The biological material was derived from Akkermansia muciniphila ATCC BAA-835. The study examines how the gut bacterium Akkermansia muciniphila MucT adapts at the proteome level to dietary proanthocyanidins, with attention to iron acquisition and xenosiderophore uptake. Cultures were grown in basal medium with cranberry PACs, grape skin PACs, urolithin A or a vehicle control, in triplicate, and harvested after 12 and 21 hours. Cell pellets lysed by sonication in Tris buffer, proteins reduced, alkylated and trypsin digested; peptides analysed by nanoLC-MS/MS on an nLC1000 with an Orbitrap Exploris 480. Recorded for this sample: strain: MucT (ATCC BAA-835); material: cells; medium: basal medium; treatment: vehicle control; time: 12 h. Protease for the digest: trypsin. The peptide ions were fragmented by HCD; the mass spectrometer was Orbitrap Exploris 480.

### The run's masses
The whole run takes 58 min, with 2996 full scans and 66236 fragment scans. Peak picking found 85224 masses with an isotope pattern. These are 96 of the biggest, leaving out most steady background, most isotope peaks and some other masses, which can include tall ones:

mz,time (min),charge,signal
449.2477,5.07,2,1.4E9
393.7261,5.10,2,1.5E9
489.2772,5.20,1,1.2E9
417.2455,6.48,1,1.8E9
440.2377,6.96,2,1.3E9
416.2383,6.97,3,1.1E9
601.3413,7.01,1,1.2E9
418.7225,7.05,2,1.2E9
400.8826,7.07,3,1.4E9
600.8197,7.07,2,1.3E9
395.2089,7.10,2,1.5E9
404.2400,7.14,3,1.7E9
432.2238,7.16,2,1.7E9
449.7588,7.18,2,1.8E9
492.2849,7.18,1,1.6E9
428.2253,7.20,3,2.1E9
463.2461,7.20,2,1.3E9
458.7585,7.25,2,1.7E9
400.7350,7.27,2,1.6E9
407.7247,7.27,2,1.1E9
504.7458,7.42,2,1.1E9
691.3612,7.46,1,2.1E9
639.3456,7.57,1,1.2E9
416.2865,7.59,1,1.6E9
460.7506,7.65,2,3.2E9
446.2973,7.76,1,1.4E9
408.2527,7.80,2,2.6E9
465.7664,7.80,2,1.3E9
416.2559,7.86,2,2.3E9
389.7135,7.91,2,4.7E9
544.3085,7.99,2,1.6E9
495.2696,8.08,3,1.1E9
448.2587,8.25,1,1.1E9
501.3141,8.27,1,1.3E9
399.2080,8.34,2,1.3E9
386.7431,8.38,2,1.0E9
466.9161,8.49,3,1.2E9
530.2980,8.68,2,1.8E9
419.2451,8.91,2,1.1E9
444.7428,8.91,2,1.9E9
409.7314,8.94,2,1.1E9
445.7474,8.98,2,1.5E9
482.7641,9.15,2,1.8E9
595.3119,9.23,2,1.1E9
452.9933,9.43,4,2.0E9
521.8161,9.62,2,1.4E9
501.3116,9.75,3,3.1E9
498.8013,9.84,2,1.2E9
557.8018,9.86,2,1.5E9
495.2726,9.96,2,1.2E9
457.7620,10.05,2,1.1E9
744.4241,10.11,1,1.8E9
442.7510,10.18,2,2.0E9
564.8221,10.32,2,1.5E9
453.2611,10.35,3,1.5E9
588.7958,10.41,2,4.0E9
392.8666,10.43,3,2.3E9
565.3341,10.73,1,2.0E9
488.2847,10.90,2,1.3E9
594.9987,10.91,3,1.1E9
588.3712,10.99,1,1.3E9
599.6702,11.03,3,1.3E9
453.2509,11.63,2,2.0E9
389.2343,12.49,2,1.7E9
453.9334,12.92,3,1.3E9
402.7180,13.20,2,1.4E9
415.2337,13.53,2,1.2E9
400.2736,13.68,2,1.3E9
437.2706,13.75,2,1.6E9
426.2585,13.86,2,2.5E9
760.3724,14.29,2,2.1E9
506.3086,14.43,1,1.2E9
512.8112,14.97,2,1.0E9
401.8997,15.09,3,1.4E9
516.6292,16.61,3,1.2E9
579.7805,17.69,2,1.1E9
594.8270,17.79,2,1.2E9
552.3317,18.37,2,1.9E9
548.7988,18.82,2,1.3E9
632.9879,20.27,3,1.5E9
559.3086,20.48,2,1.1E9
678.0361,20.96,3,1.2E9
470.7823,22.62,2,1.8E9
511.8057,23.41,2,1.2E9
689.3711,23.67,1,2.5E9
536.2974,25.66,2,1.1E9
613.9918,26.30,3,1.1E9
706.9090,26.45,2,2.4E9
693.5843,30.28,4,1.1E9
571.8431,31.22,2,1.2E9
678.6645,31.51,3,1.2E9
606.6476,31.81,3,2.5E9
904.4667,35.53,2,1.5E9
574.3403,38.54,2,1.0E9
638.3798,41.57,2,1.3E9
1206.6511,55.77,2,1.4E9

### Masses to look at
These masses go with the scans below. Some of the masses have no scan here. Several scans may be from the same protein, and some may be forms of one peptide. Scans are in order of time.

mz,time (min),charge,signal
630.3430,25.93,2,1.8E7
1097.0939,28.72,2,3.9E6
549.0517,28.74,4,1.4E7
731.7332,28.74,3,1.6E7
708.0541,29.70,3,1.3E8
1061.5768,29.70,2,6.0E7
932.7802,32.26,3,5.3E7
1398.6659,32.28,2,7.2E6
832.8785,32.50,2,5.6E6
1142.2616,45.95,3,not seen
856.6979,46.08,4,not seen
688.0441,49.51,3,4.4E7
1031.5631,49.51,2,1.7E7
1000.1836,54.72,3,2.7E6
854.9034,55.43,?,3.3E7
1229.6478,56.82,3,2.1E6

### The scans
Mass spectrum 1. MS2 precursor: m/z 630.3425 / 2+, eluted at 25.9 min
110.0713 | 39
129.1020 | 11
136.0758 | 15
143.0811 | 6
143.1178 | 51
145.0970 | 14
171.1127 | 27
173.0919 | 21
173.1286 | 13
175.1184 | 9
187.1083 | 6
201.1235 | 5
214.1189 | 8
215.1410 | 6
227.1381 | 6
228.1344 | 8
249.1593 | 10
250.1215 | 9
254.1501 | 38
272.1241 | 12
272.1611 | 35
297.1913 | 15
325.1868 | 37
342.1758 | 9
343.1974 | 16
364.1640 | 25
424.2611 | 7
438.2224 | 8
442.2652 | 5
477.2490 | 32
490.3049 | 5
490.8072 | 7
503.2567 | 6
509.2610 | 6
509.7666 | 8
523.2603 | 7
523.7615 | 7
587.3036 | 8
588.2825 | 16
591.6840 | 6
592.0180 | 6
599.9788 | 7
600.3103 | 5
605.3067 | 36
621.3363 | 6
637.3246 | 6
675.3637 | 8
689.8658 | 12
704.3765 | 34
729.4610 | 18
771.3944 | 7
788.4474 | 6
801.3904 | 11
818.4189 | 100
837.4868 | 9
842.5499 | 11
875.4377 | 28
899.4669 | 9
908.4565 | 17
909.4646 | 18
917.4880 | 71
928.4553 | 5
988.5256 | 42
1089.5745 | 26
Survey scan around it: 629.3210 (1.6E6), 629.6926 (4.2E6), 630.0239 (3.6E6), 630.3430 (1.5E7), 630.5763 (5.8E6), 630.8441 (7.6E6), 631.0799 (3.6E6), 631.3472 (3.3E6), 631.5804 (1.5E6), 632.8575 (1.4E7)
Fragment annotation: y7 (818.4189) | y8 (917.4880) | a2 (143.1178) | y9 (988.5256) | b3-H2O (254.1501) | b4-H2O (325.1868) | y5 (605.3067) | b3 (272.1611) | y6 (704.3765) | y4 (477.2490) | b2 (171.1127) | y10 (1089.5745) | y3 (364.1640) | internal-TA (173.0919) | b4 (343.1974) | y5-NH3 (588.2825) | internal-TA-CO (145.0970) | y7-NH3 (801.3904) | y1-H2O (129.1020) | internal-NVQ (342.1758) | y2 (250.1215) | internal-VN (214.1189) | internal-VQ (228.1344) | p-H2O^2 (621.3363) | internal-LT (215.1410) | b5 (442.2652)
Sequence: GLTAVNVQLNCK
Probability: 99%

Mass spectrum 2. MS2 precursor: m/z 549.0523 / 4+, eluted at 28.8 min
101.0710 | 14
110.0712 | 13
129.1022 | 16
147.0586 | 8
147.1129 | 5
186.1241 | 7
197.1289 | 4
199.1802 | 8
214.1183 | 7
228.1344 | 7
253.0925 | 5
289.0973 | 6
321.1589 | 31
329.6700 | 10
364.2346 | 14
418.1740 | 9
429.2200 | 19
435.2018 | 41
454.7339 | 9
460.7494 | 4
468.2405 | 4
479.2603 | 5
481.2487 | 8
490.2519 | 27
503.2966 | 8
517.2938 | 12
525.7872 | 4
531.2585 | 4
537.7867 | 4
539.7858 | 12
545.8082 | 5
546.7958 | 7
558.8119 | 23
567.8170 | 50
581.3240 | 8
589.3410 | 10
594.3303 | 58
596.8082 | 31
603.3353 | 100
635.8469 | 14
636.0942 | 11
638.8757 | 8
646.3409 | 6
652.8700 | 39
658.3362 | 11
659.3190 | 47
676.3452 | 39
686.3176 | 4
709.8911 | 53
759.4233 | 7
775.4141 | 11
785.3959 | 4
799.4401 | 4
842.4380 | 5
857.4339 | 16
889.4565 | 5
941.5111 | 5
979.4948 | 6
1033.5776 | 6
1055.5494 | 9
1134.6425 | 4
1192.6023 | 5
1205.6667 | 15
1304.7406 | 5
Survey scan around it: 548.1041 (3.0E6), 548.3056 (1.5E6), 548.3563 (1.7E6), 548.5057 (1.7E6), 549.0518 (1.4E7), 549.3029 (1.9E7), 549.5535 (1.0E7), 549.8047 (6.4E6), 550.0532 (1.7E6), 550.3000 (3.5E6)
Fragment annotation: b11^2 (603.3353) | b11-H2O^2 (594.3303) | b13^2 (709.8911) | b10^2 (567.8170) | y5-NH3 (659.3190) | y3 (435.2018) | b12^2 (652.8700) | y5 (676.3452) | y2 (321.1589) | b10-H2O^2 (558.8119) | y1-H2O (129.1022) | b11 (1205.6667) | b3 (364.2346) | immonium Q (101.0710) | immonium H (110.0712) | b9^2 (517.2938) | y6 (775.4141) | y3-NH3 (418.1740) | a2 (199.1802) | internal-VQ (228.1344) | b14^2 (759.4233) | internal-VN-CO (186.1241) | internal-VN (214.1183) | internal-NC[+71.0371] (289.0973) | b9 (1033.5776) | b12 (1304.7406) | y1 (147.1129) | b4 (479.2603) | internal-HD (253.0925) | y7 (889.4565) | y4-NH3 (531.2585) | b8^2 (460.7494)
Sequence: LLHDLDRGLTAVNVQLNC[+71.0371]K
Probability: 90%

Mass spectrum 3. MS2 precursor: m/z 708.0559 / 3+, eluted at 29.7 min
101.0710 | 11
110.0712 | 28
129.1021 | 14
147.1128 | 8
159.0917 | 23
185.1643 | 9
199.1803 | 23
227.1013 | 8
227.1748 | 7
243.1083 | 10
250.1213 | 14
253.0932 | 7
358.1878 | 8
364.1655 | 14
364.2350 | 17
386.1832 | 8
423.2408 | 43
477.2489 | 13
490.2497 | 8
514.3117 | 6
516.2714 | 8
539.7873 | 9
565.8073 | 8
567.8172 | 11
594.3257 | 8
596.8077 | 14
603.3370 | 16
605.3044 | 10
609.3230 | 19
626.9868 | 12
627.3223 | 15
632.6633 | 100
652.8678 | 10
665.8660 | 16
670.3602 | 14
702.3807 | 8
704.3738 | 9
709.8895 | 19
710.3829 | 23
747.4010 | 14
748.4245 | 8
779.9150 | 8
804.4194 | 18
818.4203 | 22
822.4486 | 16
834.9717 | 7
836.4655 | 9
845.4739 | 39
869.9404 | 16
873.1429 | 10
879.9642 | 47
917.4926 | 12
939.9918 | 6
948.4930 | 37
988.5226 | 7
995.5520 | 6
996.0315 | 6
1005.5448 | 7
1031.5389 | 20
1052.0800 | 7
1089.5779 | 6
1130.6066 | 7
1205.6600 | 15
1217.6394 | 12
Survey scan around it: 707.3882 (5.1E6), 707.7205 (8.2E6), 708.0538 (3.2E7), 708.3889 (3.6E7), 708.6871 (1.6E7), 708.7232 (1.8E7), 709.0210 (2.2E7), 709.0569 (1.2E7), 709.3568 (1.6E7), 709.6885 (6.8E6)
Compared with scan 2, the neutral mass is about 71.03 Da lighter. The peaks in common include scan 2's b3, b10^2, b11, b11^2, b12^2, b13^2 and y1. Shifted by that mass: scan 2's y2 to 250.1213, y3 to 364.1655, y5 to 605.3044, y6 to 704.3738, y7 to 818.4203.
Fragment annotation: y17^3 (632.6633) | y16^2 (879.9642) | b7-H2O^2 (423.2408) | b7-H2O (845.4739) | y17^2 (948.4930) | immonium H (110.0712) | a2 (199.1803) | y7 (818.4203) | b13^2 (709.8895) | b3 (364.2350) | b11^2 (603.3370) | y15^2 (822.4486) | b11 (1205.6600) | y3 (364.1655) | y2 (250.1213) | y18^3 (670.3602) | y1-H2O (129.1021) | y4 (477.2489) | y8 (917.4926) | b10^2 (567.8172) | immonium Q (101.0710) | y5 (605.3044) | b12^2 (652.8678) | y6 (704.3738) | p-NH3^3 (702.3807) | b11-H2O^2 (594.3257) | y1 (147.1128) | internal-HD (253.0932) | b2 (227.1748) | y9 (988.5226) | y17-NH3^2 (939.9918) | y18-H2O^2 (996.0315) | y10 (1089.5779)
Sequence: LLHDLDRGLTAVNVQLNCK
Probability: 99%
Probable second peptide in the scan: AGAWMNYLSVGEPPHGGKPR (3+, m/z 708.69): b4 (386.1832) | y5 (514.3117) | y7 (748.4245) | y10 (1031.5389) | y11 (1130.6066) | y12 (1217.6394)

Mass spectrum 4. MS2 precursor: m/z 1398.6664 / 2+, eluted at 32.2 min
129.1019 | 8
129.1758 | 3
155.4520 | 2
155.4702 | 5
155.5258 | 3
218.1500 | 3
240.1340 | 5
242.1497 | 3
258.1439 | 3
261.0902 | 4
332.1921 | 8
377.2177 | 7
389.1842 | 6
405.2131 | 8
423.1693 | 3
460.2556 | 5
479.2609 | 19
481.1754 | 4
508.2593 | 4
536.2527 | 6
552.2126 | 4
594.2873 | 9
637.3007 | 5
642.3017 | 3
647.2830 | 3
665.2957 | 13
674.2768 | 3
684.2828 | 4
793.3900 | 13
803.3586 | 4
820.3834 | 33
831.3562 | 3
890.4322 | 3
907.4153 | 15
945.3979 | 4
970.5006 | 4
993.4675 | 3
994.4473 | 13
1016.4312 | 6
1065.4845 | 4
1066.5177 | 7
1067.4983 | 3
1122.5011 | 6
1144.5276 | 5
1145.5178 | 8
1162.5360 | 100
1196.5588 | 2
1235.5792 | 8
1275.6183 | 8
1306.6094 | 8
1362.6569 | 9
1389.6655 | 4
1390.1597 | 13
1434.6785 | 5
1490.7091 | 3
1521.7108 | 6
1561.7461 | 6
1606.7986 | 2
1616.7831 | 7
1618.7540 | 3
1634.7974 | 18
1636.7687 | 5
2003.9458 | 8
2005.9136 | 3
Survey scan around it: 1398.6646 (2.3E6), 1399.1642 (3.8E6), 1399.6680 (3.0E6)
Fragment annotation: y11 (1162.5360) | y7 (820.3834) | y4 (479.2609) | b15 (1634.7974) | y8 (907.4153) | b7 (793.3900) | b6 (665.2957) | p-NH3^2 (1390.1597) | y9 (994.4473) | y13 (1362.6569) | y5 (594.2873) | y3 (332.1921) | b11 (1235.5792) | y19 (2003.9458) | y11-NH3 (1145.5178) | y1-H2O (129.1019) | b12 (1306.6094) | y12 (1275.6183) | b4 (405.2131) | b15-H2O (1616.7831) | a4 (377.2177) | y20^2 (1066.5177) | y15 (1561.7461) | b5 (536.2527) | internal-MEK (389.1842) | b14 (1521.7108) | b10 (1122.5011) | internal-EK-H2O (240.1340) | y11-H2O (1144.5276) | b13 (1434.6785) | a6 (637.3007) | y7-NH3 (803.3586) | y10 (1065.4845) | p-H2O^2 (1389.6655) | internal-GYME (481.1754) | a5 (508.2593) | internal-ME (261.0902) | b3 (242.1497) | y14 (1490.7091) | internal-PEDFNA (674.2768) | y2 (218.1500) | b6-H2O (647.2830) | internal-EK (258.1439) | a15 (1606.7986) | y22^2 (1196.5588)
Sequence: ALGYMEKPCEIAQSIPASSPEDFNAK
Probability: 99%

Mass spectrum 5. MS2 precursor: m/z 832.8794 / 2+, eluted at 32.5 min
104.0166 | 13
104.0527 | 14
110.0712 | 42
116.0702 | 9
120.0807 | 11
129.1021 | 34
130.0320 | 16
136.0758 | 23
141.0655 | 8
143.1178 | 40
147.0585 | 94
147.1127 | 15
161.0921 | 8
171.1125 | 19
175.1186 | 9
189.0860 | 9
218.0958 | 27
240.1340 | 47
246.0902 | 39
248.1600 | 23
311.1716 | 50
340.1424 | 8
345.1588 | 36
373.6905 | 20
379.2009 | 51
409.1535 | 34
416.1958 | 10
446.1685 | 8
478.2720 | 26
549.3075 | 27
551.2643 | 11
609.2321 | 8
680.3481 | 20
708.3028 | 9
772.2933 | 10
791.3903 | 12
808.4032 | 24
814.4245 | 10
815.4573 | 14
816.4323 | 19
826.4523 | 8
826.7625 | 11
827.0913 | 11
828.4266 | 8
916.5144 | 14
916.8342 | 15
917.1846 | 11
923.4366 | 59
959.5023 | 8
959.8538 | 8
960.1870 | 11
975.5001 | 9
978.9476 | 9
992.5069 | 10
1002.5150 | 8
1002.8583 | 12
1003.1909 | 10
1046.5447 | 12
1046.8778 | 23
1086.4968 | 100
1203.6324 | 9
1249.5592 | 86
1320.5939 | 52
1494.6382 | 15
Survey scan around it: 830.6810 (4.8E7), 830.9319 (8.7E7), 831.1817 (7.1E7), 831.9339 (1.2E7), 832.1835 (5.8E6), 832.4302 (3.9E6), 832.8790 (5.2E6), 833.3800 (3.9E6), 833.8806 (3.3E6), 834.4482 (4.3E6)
Fragment annotation: y9 (1086.4968) | y10 (1249.5592) | y8 (923.4366) | y11 (1320.5939) | y3 (379.2009) | a2 (143.1178) | internal-C[+71.0371]A (246.0902) | b3 (345.1588) | internal-C[+71.0371]AY (409.1535) | y1-H2O (129.1021) | y5 (549.3075) | internal-C[+71.0371]A-CO (218.0958) | y4 (478.2720) | y7 (808.4032) | y2 (248.1600) | immonium Y (136.0758) | y6 (680.3481) | b2 (171.1125) | y1 (147.1127) | y12 (1494.6382) | immonium M (104.0527) | b4 (416.1958) | internal-DQMA (446.1685)
Sequence: GIC[+71.0371]AYYDQMAVMTK
Probability: 90%

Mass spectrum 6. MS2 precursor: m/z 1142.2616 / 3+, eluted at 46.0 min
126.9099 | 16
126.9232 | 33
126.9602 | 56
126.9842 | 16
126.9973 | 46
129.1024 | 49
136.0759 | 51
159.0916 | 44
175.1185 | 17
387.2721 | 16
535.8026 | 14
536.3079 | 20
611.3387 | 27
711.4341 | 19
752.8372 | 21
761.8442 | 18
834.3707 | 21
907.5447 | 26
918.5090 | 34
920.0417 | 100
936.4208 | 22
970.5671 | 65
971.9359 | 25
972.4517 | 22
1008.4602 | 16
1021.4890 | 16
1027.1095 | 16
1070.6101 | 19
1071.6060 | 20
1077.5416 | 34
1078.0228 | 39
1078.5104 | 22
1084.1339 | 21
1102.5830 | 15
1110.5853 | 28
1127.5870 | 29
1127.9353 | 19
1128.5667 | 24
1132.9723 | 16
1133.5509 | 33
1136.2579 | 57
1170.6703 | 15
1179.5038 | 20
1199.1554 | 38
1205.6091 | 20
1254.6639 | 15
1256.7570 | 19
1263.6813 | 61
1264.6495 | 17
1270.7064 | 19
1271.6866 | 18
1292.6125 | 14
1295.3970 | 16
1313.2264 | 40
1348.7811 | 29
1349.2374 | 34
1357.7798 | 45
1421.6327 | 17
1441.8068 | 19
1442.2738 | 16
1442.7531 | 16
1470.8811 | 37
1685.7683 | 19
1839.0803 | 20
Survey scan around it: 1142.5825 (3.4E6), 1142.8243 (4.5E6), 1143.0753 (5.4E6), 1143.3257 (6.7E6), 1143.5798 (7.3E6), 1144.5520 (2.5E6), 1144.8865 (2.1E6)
Fragment annotation: p-H2O^3 (1136.2579) | immonium Y (136.0759) | a2 (129.1024) | y22^2 (1078.0228) | b9 (907.5447) | y23^2 (1128.5667) | b10 M+1 (1071.6060) | b12 (1270.7064) | b10 (1070.6101) | y12-H2O (1264.6495) | y29^2 (1442.7531) | b10^2 (535.8026)
Sequence: GVRLDGLPVYVTPGSCGLGTLSMFLNTCKAAGVK
Probability: 60%

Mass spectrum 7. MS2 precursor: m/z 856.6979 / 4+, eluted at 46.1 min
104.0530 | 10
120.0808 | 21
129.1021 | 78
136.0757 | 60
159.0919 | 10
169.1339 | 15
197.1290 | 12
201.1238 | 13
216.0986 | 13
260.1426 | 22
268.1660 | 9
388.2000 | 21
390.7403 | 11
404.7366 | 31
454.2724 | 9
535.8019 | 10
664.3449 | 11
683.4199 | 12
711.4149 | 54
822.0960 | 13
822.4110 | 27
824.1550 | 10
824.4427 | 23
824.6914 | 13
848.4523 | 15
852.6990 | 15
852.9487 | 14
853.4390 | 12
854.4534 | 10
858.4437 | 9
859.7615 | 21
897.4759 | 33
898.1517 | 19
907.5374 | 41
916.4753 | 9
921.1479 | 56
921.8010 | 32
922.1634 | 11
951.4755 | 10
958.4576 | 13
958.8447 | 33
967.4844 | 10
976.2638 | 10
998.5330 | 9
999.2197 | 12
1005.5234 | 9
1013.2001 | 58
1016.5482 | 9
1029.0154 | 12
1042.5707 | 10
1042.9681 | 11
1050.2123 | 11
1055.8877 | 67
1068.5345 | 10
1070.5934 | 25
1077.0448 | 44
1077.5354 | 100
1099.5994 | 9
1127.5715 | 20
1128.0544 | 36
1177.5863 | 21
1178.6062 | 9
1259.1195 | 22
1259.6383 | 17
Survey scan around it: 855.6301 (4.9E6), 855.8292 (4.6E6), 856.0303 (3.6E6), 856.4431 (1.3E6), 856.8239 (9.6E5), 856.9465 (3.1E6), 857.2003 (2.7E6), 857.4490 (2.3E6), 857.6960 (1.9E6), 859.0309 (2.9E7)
Fragment annotation: y22^2 (1077.5354) | a2 (129.1021) | immonium Y (136.0757) | b7 (711.4149) | b9 (907.5374) | y23^2 (1128.0544) | b8^2 (404.7366) | b10 (1070.5934) | y25^2 (1259.1195) | y24^2 (1177.5863) | immonium F (120.0808) | y21^2 (1029.0154) | a7 (683.4199) | b10^2 (535.8019) | y22-H2O^2 (1068.5345) | immonium M (104.0530) | internal-GLP (268.1660) | b9^2 (454.2724)
Sequence: GVRLDGLPVYVTPGSCGLGTLSM[+15.9949]FLN[-17.0265]TCKAAGVK
Probability: 25%

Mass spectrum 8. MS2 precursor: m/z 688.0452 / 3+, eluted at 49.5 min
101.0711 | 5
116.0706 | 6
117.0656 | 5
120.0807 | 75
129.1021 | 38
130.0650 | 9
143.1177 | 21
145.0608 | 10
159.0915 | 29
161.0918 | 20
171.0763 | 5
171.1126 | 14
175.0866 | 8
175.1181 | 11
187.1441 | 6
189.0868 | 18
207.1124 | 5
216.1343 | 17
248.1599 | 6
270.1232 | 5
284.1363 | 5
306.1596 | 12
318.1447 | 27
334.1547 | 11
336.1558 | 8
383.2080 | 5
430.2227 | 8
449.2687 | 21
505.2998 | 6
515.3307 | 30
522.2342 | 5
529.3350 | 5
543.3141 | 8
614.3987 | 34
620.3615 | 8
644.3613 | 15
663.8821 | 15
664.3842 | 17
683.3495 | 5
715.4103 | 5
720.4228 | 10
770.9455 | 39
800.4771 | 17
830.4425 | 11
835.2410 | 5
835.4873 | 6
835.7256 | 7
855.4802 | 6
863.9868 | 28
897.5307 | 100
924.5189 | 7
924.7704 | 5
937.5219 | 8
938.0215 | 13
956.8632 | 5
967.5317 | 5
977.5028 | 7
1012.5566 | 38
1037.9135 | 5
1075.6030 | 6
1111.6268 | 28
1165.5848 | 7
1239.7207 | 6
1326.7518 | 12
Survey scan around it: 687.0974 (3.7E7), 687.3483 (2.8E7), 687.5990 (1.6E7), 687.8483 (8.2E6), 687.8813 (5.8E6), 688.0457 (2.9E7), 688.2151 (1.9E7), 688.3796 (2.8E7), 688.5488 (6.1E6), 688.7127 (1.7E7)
Fragment annotation: y7 (897.5307) | immonium F (120.0807) | y13^2 (770.9455) | y8 (1012.5566) | y5 (614.3987) | y4 (515.3307) | immonium W (159.0915) | y9 (1111.6268) | y14^2 (863.9868) | b3-H2O (318.1447) | y7^2 (449.2687) | a2 (161.0918) | b2 (189.0868) | y6 (800.4771) | internal-SK (216.1343) | y11^2 M+1 (664.3842) | y11^2 (663.8821) | y15^2 M+1 (938.0215) | internal-FW-CO (306.1596) | y11 (1326.7518) | y1 (175.1181) | internal-FW (334.1547) | y12^2 (720.4228) | y10^2 (620.3615) | y15^2 (937.5219) | b3 (336.1558) | b10 (1165.5848) | y10 (1239.7207) | y14-NH3^2 (855.4802) | b2-H2O (171.0763) | b4 (522.2342) | internal-PWV (383.2080)
Sequence: TSFWTLSKVDPWVNLLR
Probability: 99%

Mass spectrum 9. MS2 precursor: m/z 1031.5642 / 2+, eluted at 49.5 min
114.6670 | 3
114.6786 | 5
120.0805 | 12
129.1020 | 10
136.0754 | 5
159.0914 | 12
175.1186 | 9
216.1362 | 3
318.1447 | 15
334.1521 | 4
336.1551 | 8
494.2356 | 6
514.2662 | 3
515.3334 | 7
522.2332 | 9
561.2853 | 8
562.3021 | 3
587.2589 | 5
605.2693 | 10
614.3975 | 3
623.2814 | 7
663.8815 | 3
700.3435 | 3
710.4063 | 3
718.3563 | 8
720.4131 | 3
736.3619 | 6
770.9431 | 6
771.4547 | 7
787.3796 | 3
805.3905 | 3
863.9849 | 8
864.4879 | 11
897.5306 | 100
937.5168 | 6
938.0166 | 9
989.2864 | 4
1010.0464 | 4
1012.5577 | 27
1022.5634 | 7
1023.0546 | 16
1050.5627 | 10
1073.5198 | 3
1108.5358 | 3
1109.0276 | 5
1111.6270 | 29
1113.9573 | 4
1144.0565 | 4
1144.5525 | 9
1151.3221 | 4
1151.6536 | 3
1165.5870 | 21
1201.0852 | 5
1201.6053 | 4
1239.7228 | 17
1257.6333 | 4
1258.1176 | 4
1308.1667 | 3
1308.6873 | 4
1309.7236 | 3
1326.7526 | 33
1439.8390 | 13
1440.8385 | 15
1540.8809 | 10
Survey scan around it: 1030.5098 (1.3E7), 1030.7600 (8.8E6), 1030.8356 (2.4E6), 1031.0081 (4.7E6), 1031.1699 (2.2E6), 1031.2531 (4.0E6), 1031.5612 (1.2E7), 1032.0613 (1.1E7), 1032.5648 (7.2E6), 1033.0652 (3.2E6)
The same neutral mass as scan 8, at another charge and at about the same time. Shared peaks include that scan's y9, y10, y11, y11^2, y12^2, y13^2, y14^2 and y15^2.
Fragment annotation: y7 (897.5306) | y11 (1326.7526) | y9 (1111.6270) | y8 (1012.5577) | b10 (1165.5870) | y10 (1239.7228) | p-NH3^2 (1023.0546) | b3-H2O (318.1447) | y12 M+1 (1440.8385) | y12 (1439.8390) | immonium F (120.0805) | immonium W (159.0914) | y14^2 M+1 (864.4879) | y13 (1540.8809) | b5-H2O (605.2693) | b9 (1050.5627) | y15^2 M+1 (938.0166) | y1 (175.1186) | b4 (522.2332) | b6-H2O (718.3563) | b3 (336.1551) | y14^2 (863.9849) | p-H2O^2 (1022.5634) | b5 (623.2814) | y4 (515.3334) | a4 (494.2356) | y13^2 (770.9431) | b6 (736.3619) | y15^2 (937.5168) | internal-FW (334.1521) | y11-NH3 (1309.7236) | internal-SK (216.1362) | y5 (614.3975) | y11^2 (663.8815) | y12^2 (720.4131) | b7-H2O (805.3905)
Sequence: TSFWTLSKVDPWVNLLR
Probability: 99%

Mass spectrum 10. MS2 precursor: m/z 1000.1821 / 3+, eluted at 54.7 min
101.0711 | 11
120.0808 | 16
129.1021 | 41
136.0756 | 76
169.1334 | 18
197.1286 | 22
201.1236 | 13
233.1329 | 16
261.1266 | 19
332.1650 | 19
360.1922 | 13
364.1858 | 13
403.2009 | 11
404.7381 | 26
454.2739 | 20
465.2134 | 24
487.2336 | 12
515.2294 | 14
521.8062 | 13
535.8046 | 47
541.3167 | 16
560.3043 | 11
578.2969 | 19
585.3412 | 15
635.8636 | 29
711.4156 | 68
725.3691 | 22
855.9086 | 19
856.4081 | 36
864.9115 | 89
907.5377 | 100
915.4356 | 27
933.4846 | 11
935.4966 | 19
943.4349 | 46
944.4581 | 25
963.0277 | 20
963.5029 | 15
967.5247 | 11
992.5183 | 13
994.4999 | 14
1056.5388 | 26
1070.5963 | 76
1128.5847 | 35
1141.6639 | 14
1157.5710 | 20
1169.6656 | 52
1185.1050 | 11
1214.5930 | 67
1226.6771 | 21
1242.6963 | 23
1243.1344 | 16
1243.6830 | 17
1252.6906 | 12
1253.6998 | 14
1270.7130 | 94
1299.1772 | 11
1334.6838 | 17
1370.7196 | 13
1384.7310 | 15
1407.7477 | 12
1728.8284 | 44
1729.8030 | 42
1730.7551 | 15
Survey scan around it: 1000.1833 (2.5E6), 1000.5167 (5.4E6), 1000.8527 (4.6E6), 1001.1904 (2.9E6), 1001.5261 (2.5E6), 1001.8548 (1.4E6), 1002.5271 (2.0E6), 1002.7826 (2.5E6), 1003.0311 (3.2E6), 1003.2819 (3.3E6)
Fragment annotation: b9 (907.5377) | b12 (1270.7130) | y17^2 (864.9115) | b10 (1070.5963) | immonium Y (136.0756) | b7 (711.4156) | y11 (1214.5930) | b11 (1169.6656) | b10^2 (535.8046) | y8 (943.4349) | y17 (1728.8284) | a2 (129.1021) | y7 (856.4081) | b23-H2O^2 (1128.5847) | b12^2 (635.8636) | y18^2 (915.4356) | b8^2 (404.7381) | y4 (465.2134) | y6 (725.3691) | internal-PV (197.1286) | b9^2 (454.2739) | y10 (1157.5710) | y17-H2O^2 (855.9086) | internal-LSM (332.1650) | y5 (578.2969) | internal-PV-CO (169.1334) | immonium F (120.0808) | b5 (541.3167) | b20-NH3^2 (963.5029) | b11^2 (585.3412) | b12-NH3 (1253.6998) | p-NH3^3 (994.4999) | internal-PGSCGL (515.2294) | internal-YVT (364.1858) | internal-PVY (360.1922) | internal-VT (201.1236)
Sequence: GVRLDGLPVYVTPGSCGLGTLSMFLNTCK
Probability: 99%

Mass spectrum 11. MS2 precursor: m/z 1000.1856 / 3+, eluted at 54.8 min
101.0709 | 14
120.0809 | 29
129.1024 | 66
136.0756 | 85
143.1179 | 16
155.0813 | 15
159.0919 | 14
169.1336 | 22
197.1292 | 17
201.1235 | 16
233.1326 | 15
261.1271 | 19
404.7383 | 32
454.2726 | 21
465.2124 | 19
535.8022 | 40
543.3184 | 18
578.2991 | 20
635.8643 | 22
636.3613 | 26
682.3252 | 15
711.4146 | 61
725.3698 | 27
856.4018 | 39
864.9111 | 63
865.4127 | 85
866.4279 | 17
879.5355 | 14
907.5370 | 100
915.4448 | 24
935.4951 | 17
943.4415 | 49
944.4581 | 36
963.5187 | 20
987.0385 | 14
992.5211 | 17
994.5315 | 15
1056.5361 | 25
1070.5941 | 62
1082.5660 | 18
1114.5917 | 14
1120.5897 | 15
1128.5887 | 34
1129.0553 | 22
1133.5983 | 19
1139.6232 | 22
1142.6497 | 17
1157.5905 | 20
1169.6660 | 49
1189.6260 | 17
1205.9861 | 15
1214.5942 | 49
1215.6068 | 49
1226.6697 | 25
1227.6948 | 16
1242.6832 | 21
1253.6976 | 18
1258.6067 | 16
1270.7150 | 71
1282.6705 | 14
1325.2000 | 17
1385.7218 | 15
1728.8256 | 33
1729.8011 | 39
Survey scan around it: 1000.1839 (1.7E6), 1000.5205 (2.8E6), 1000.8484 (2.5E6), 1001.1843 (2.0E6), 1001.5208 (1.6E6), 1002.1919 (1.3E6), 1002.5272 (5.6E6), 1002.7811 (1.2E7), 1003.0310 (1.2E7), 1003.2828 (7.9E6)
Same precursor as scan 10 and at about the same time. Shared peaks include scan 10's y6, y7, y8, y10, y11, y17, y17^2 and y18^2.
Fragment annotation: b9 (907.5370) | y17^2 M+1 (865.4127) | immonium Y (136.0756) | b12 (1270.7150) | a2 (129.1024) | y17^2 (864.9111) | b10 (1070.5941) | b7 (711.4146) | y8 (943.4415) | y11 M+1 (1215.6068) | y11 (1214.5942) | b11 (1169.6660) | b10^2 (535.8022) | y7 (856.4018) | b23-H2O^2 (1128.5887) | y17 (1728.8256) | b8^2 (404.7383) | immonium F (120.0809) | y6 (725.3698) | b12^2 M+1 (636.3613) | y9 (1056.5361) | y18^2 (915.4448) | b23-NH3^2 (1129.0553) | b12^2 (635.8643) | internal-PV-CO (169.1336) | b9^2 (454.2726) | y5 (578.2991) | y10 (1157.5905) | y4 (465.2124) | b12-NH3 (1253.6976) | internal-PV (197.1292) | internal-VT (201.1235) | internal-PG (155.0813)
Sequence: GVRLDGLPVYVTPGSCGLGTLSMFLNTCK
Probability: 90%

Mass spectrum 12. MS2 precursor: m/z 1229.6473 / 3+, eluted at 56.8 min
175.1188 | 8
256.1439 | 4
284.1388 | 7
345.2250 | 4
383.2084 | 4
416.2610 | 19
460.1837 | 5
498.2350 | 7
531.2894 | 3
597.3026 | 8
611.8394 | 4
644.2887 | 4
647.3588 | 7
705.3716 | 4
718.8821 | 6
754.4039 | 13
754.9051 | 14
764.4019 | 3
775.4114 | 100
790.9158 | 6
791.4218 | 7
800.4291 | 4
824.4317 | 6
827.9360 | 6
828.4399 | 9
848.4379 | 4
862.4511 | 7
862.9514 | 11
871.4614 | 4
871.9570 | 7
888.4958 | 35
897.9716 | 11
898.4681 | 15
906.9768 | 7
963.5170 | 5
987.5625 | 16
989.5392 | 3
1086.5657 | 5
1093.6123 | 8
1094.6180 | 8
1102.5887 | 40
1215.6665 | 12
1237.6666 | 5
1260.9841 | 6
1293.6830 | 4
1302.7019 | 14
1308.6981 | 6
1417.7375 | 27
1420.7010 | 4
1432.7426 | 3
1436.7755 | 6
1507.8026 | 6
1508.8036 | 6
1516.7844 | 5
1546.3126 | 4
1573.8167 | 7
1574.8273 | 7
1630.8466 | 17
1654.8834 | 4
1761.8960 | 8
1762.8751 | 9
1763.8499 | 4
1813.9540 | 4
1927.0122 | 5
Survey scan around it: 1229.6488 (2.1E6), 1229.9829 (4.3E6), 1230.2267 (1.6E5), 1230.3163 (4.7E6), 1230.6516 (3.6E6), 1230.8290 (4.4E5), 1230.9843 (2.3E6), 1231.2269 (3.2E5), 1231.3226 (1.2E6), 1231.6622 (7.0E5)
Fragment annotation: y7 (775.4114) | y10 (1102.5887) | y8 (888.4958) | y13 (1417.7375) | y4 (416.2610) | y16 (1630.8466) | y9 (987.5625) | b17-NH3^2 (898.4681) | y12 (1302.7019) | b14^2 M+1 (754.9051) | b14^2 (754.4039) | y11 (1215.6665) | b17-H2O^2 (897.9716) | b16-NH3^2 (862.9514) | b15^2 M+1 (828.4399) | y1 (175.1188) | b5 (597.3026) | b9 M+1 (1094.6180) | y17 (1761.8960) | b9 (1093.6123) | y15 M+1 (1574.8273) | b16-H2O^2 (862.4511) | internal-PW (284.1388) | b4 (498.2350) | y15 (1573.8167) | b16^2 M+1 (871.9570) | b17^2 (906.9768) | b13^2 (718.8821) | b14 M+1 (1508.8036) | b12 (1308.6981) | b15^2 (827.9360) | b7 (824.4317) | b13 (1436.7755) | b14 (1507.8026) | b18^2 (963.5170) | b11 (1237.6666) | y14 (1516.7844) | internal-PWV (383.2084) | b16^2 (871.4614) | y3 (345.2250) | b15 (1654.8834) | internal-PW-CO (256.1439) | y5 (531.2894)
Sequence: VDPWVNLLRGSAQAFSAIMGGVDSIDVLPFDAAVR
Probability: 90%

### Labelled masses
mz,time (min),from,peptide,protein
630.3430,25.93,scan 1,GLTAVNVQLNCK,Methylmalonyl-CoA mutase (B2UNS9)
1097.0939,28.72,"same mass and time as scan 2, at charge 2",LLHDLDRGLTAVNVQLNC[+71.0371]K,Methylmalonyl-CoA mutase (B2UNS9)
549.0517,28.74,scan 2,LLHDLDRGLTAVNVQLNC[+71.0371]K,Methylmalonyl-CoA mutase (B2UNS9)
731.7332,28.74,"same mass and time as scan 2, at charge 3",LLHDLDRGLTAVNVQLNC[+71.0371]K,Methylmalonyl-CoA mutase (B2UNS9)
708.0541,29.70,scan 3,LLHDLDRGLTAVNVQLNCK,Methylmalonyl-CoA mutase (B2UNS9)
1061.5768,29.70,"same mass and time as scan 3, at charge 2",LLHDLDRGLTAVNVQLNCK,Methylmalonyl-CoA mutase (B2UNS9)
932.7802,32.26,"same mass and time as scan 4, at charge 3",ALGYMEKPCEIAQSIPASSPEDFNAK,Methylmalonyl-CoA mutase (B2UNS9)
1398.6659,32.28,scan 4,ALGYMEKPCEIAQSIPASSPEDFNAK,Methylmalonyl-CoA mutase (B2UNS9)
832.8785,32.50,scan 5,GIC[+71.0371]AYYDQMAVMTK,Methylmalonyl-CoA mutase (B2UNS9)
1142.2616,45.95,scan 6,GVRLDGLPVYVTPGSCGLGTLSMFLNTCKAAGVK (uncertain),"Methylmalonyl-CoA mutase (B2UNS9), if the peptide is right"
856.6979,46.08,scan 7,GVRLDGLPVYVTPGSCGLGTLSM[+15.9949]FLN[-17.0265]TCKAAGVK (only a guess),"Methylmalonyl-CoA mutase (B2UNS9), if the peptide is right"
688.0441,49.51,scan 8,TSFWTLSKVDPWVNLLR,Methylmalonyl-CoA mutase (B2UNS9)
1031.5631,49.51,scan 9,TSFWTLSKVDPWVNLLR,Methylmalonyl-CoA mutase (B2UNS9)
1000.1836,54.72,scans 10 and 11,GVRLDGLPVYVTPGSCGLGTLSMFLNTCK,Methylmalonyl-CoA mutase (B2UNS9)
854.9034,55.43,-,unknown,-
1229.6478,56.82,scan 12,VDPWVNLLRGSAQAFSAIMGGVDSIDVLPFDAAVR,Methylmalonyl-CoA mutase (B2UNS9)

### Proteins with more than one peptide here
- Scans 1, 2, 3, 4, 5, 8, 9, 10, 11 and 12: 7 peptides of Methylmalonyl-CoA mutase (Amuc_1984, B2UNS9). These scans cover residues 79-123, 140-168, 200-213 and 317-359 of its 684 residues. Scans 6 and 7 may belong here too.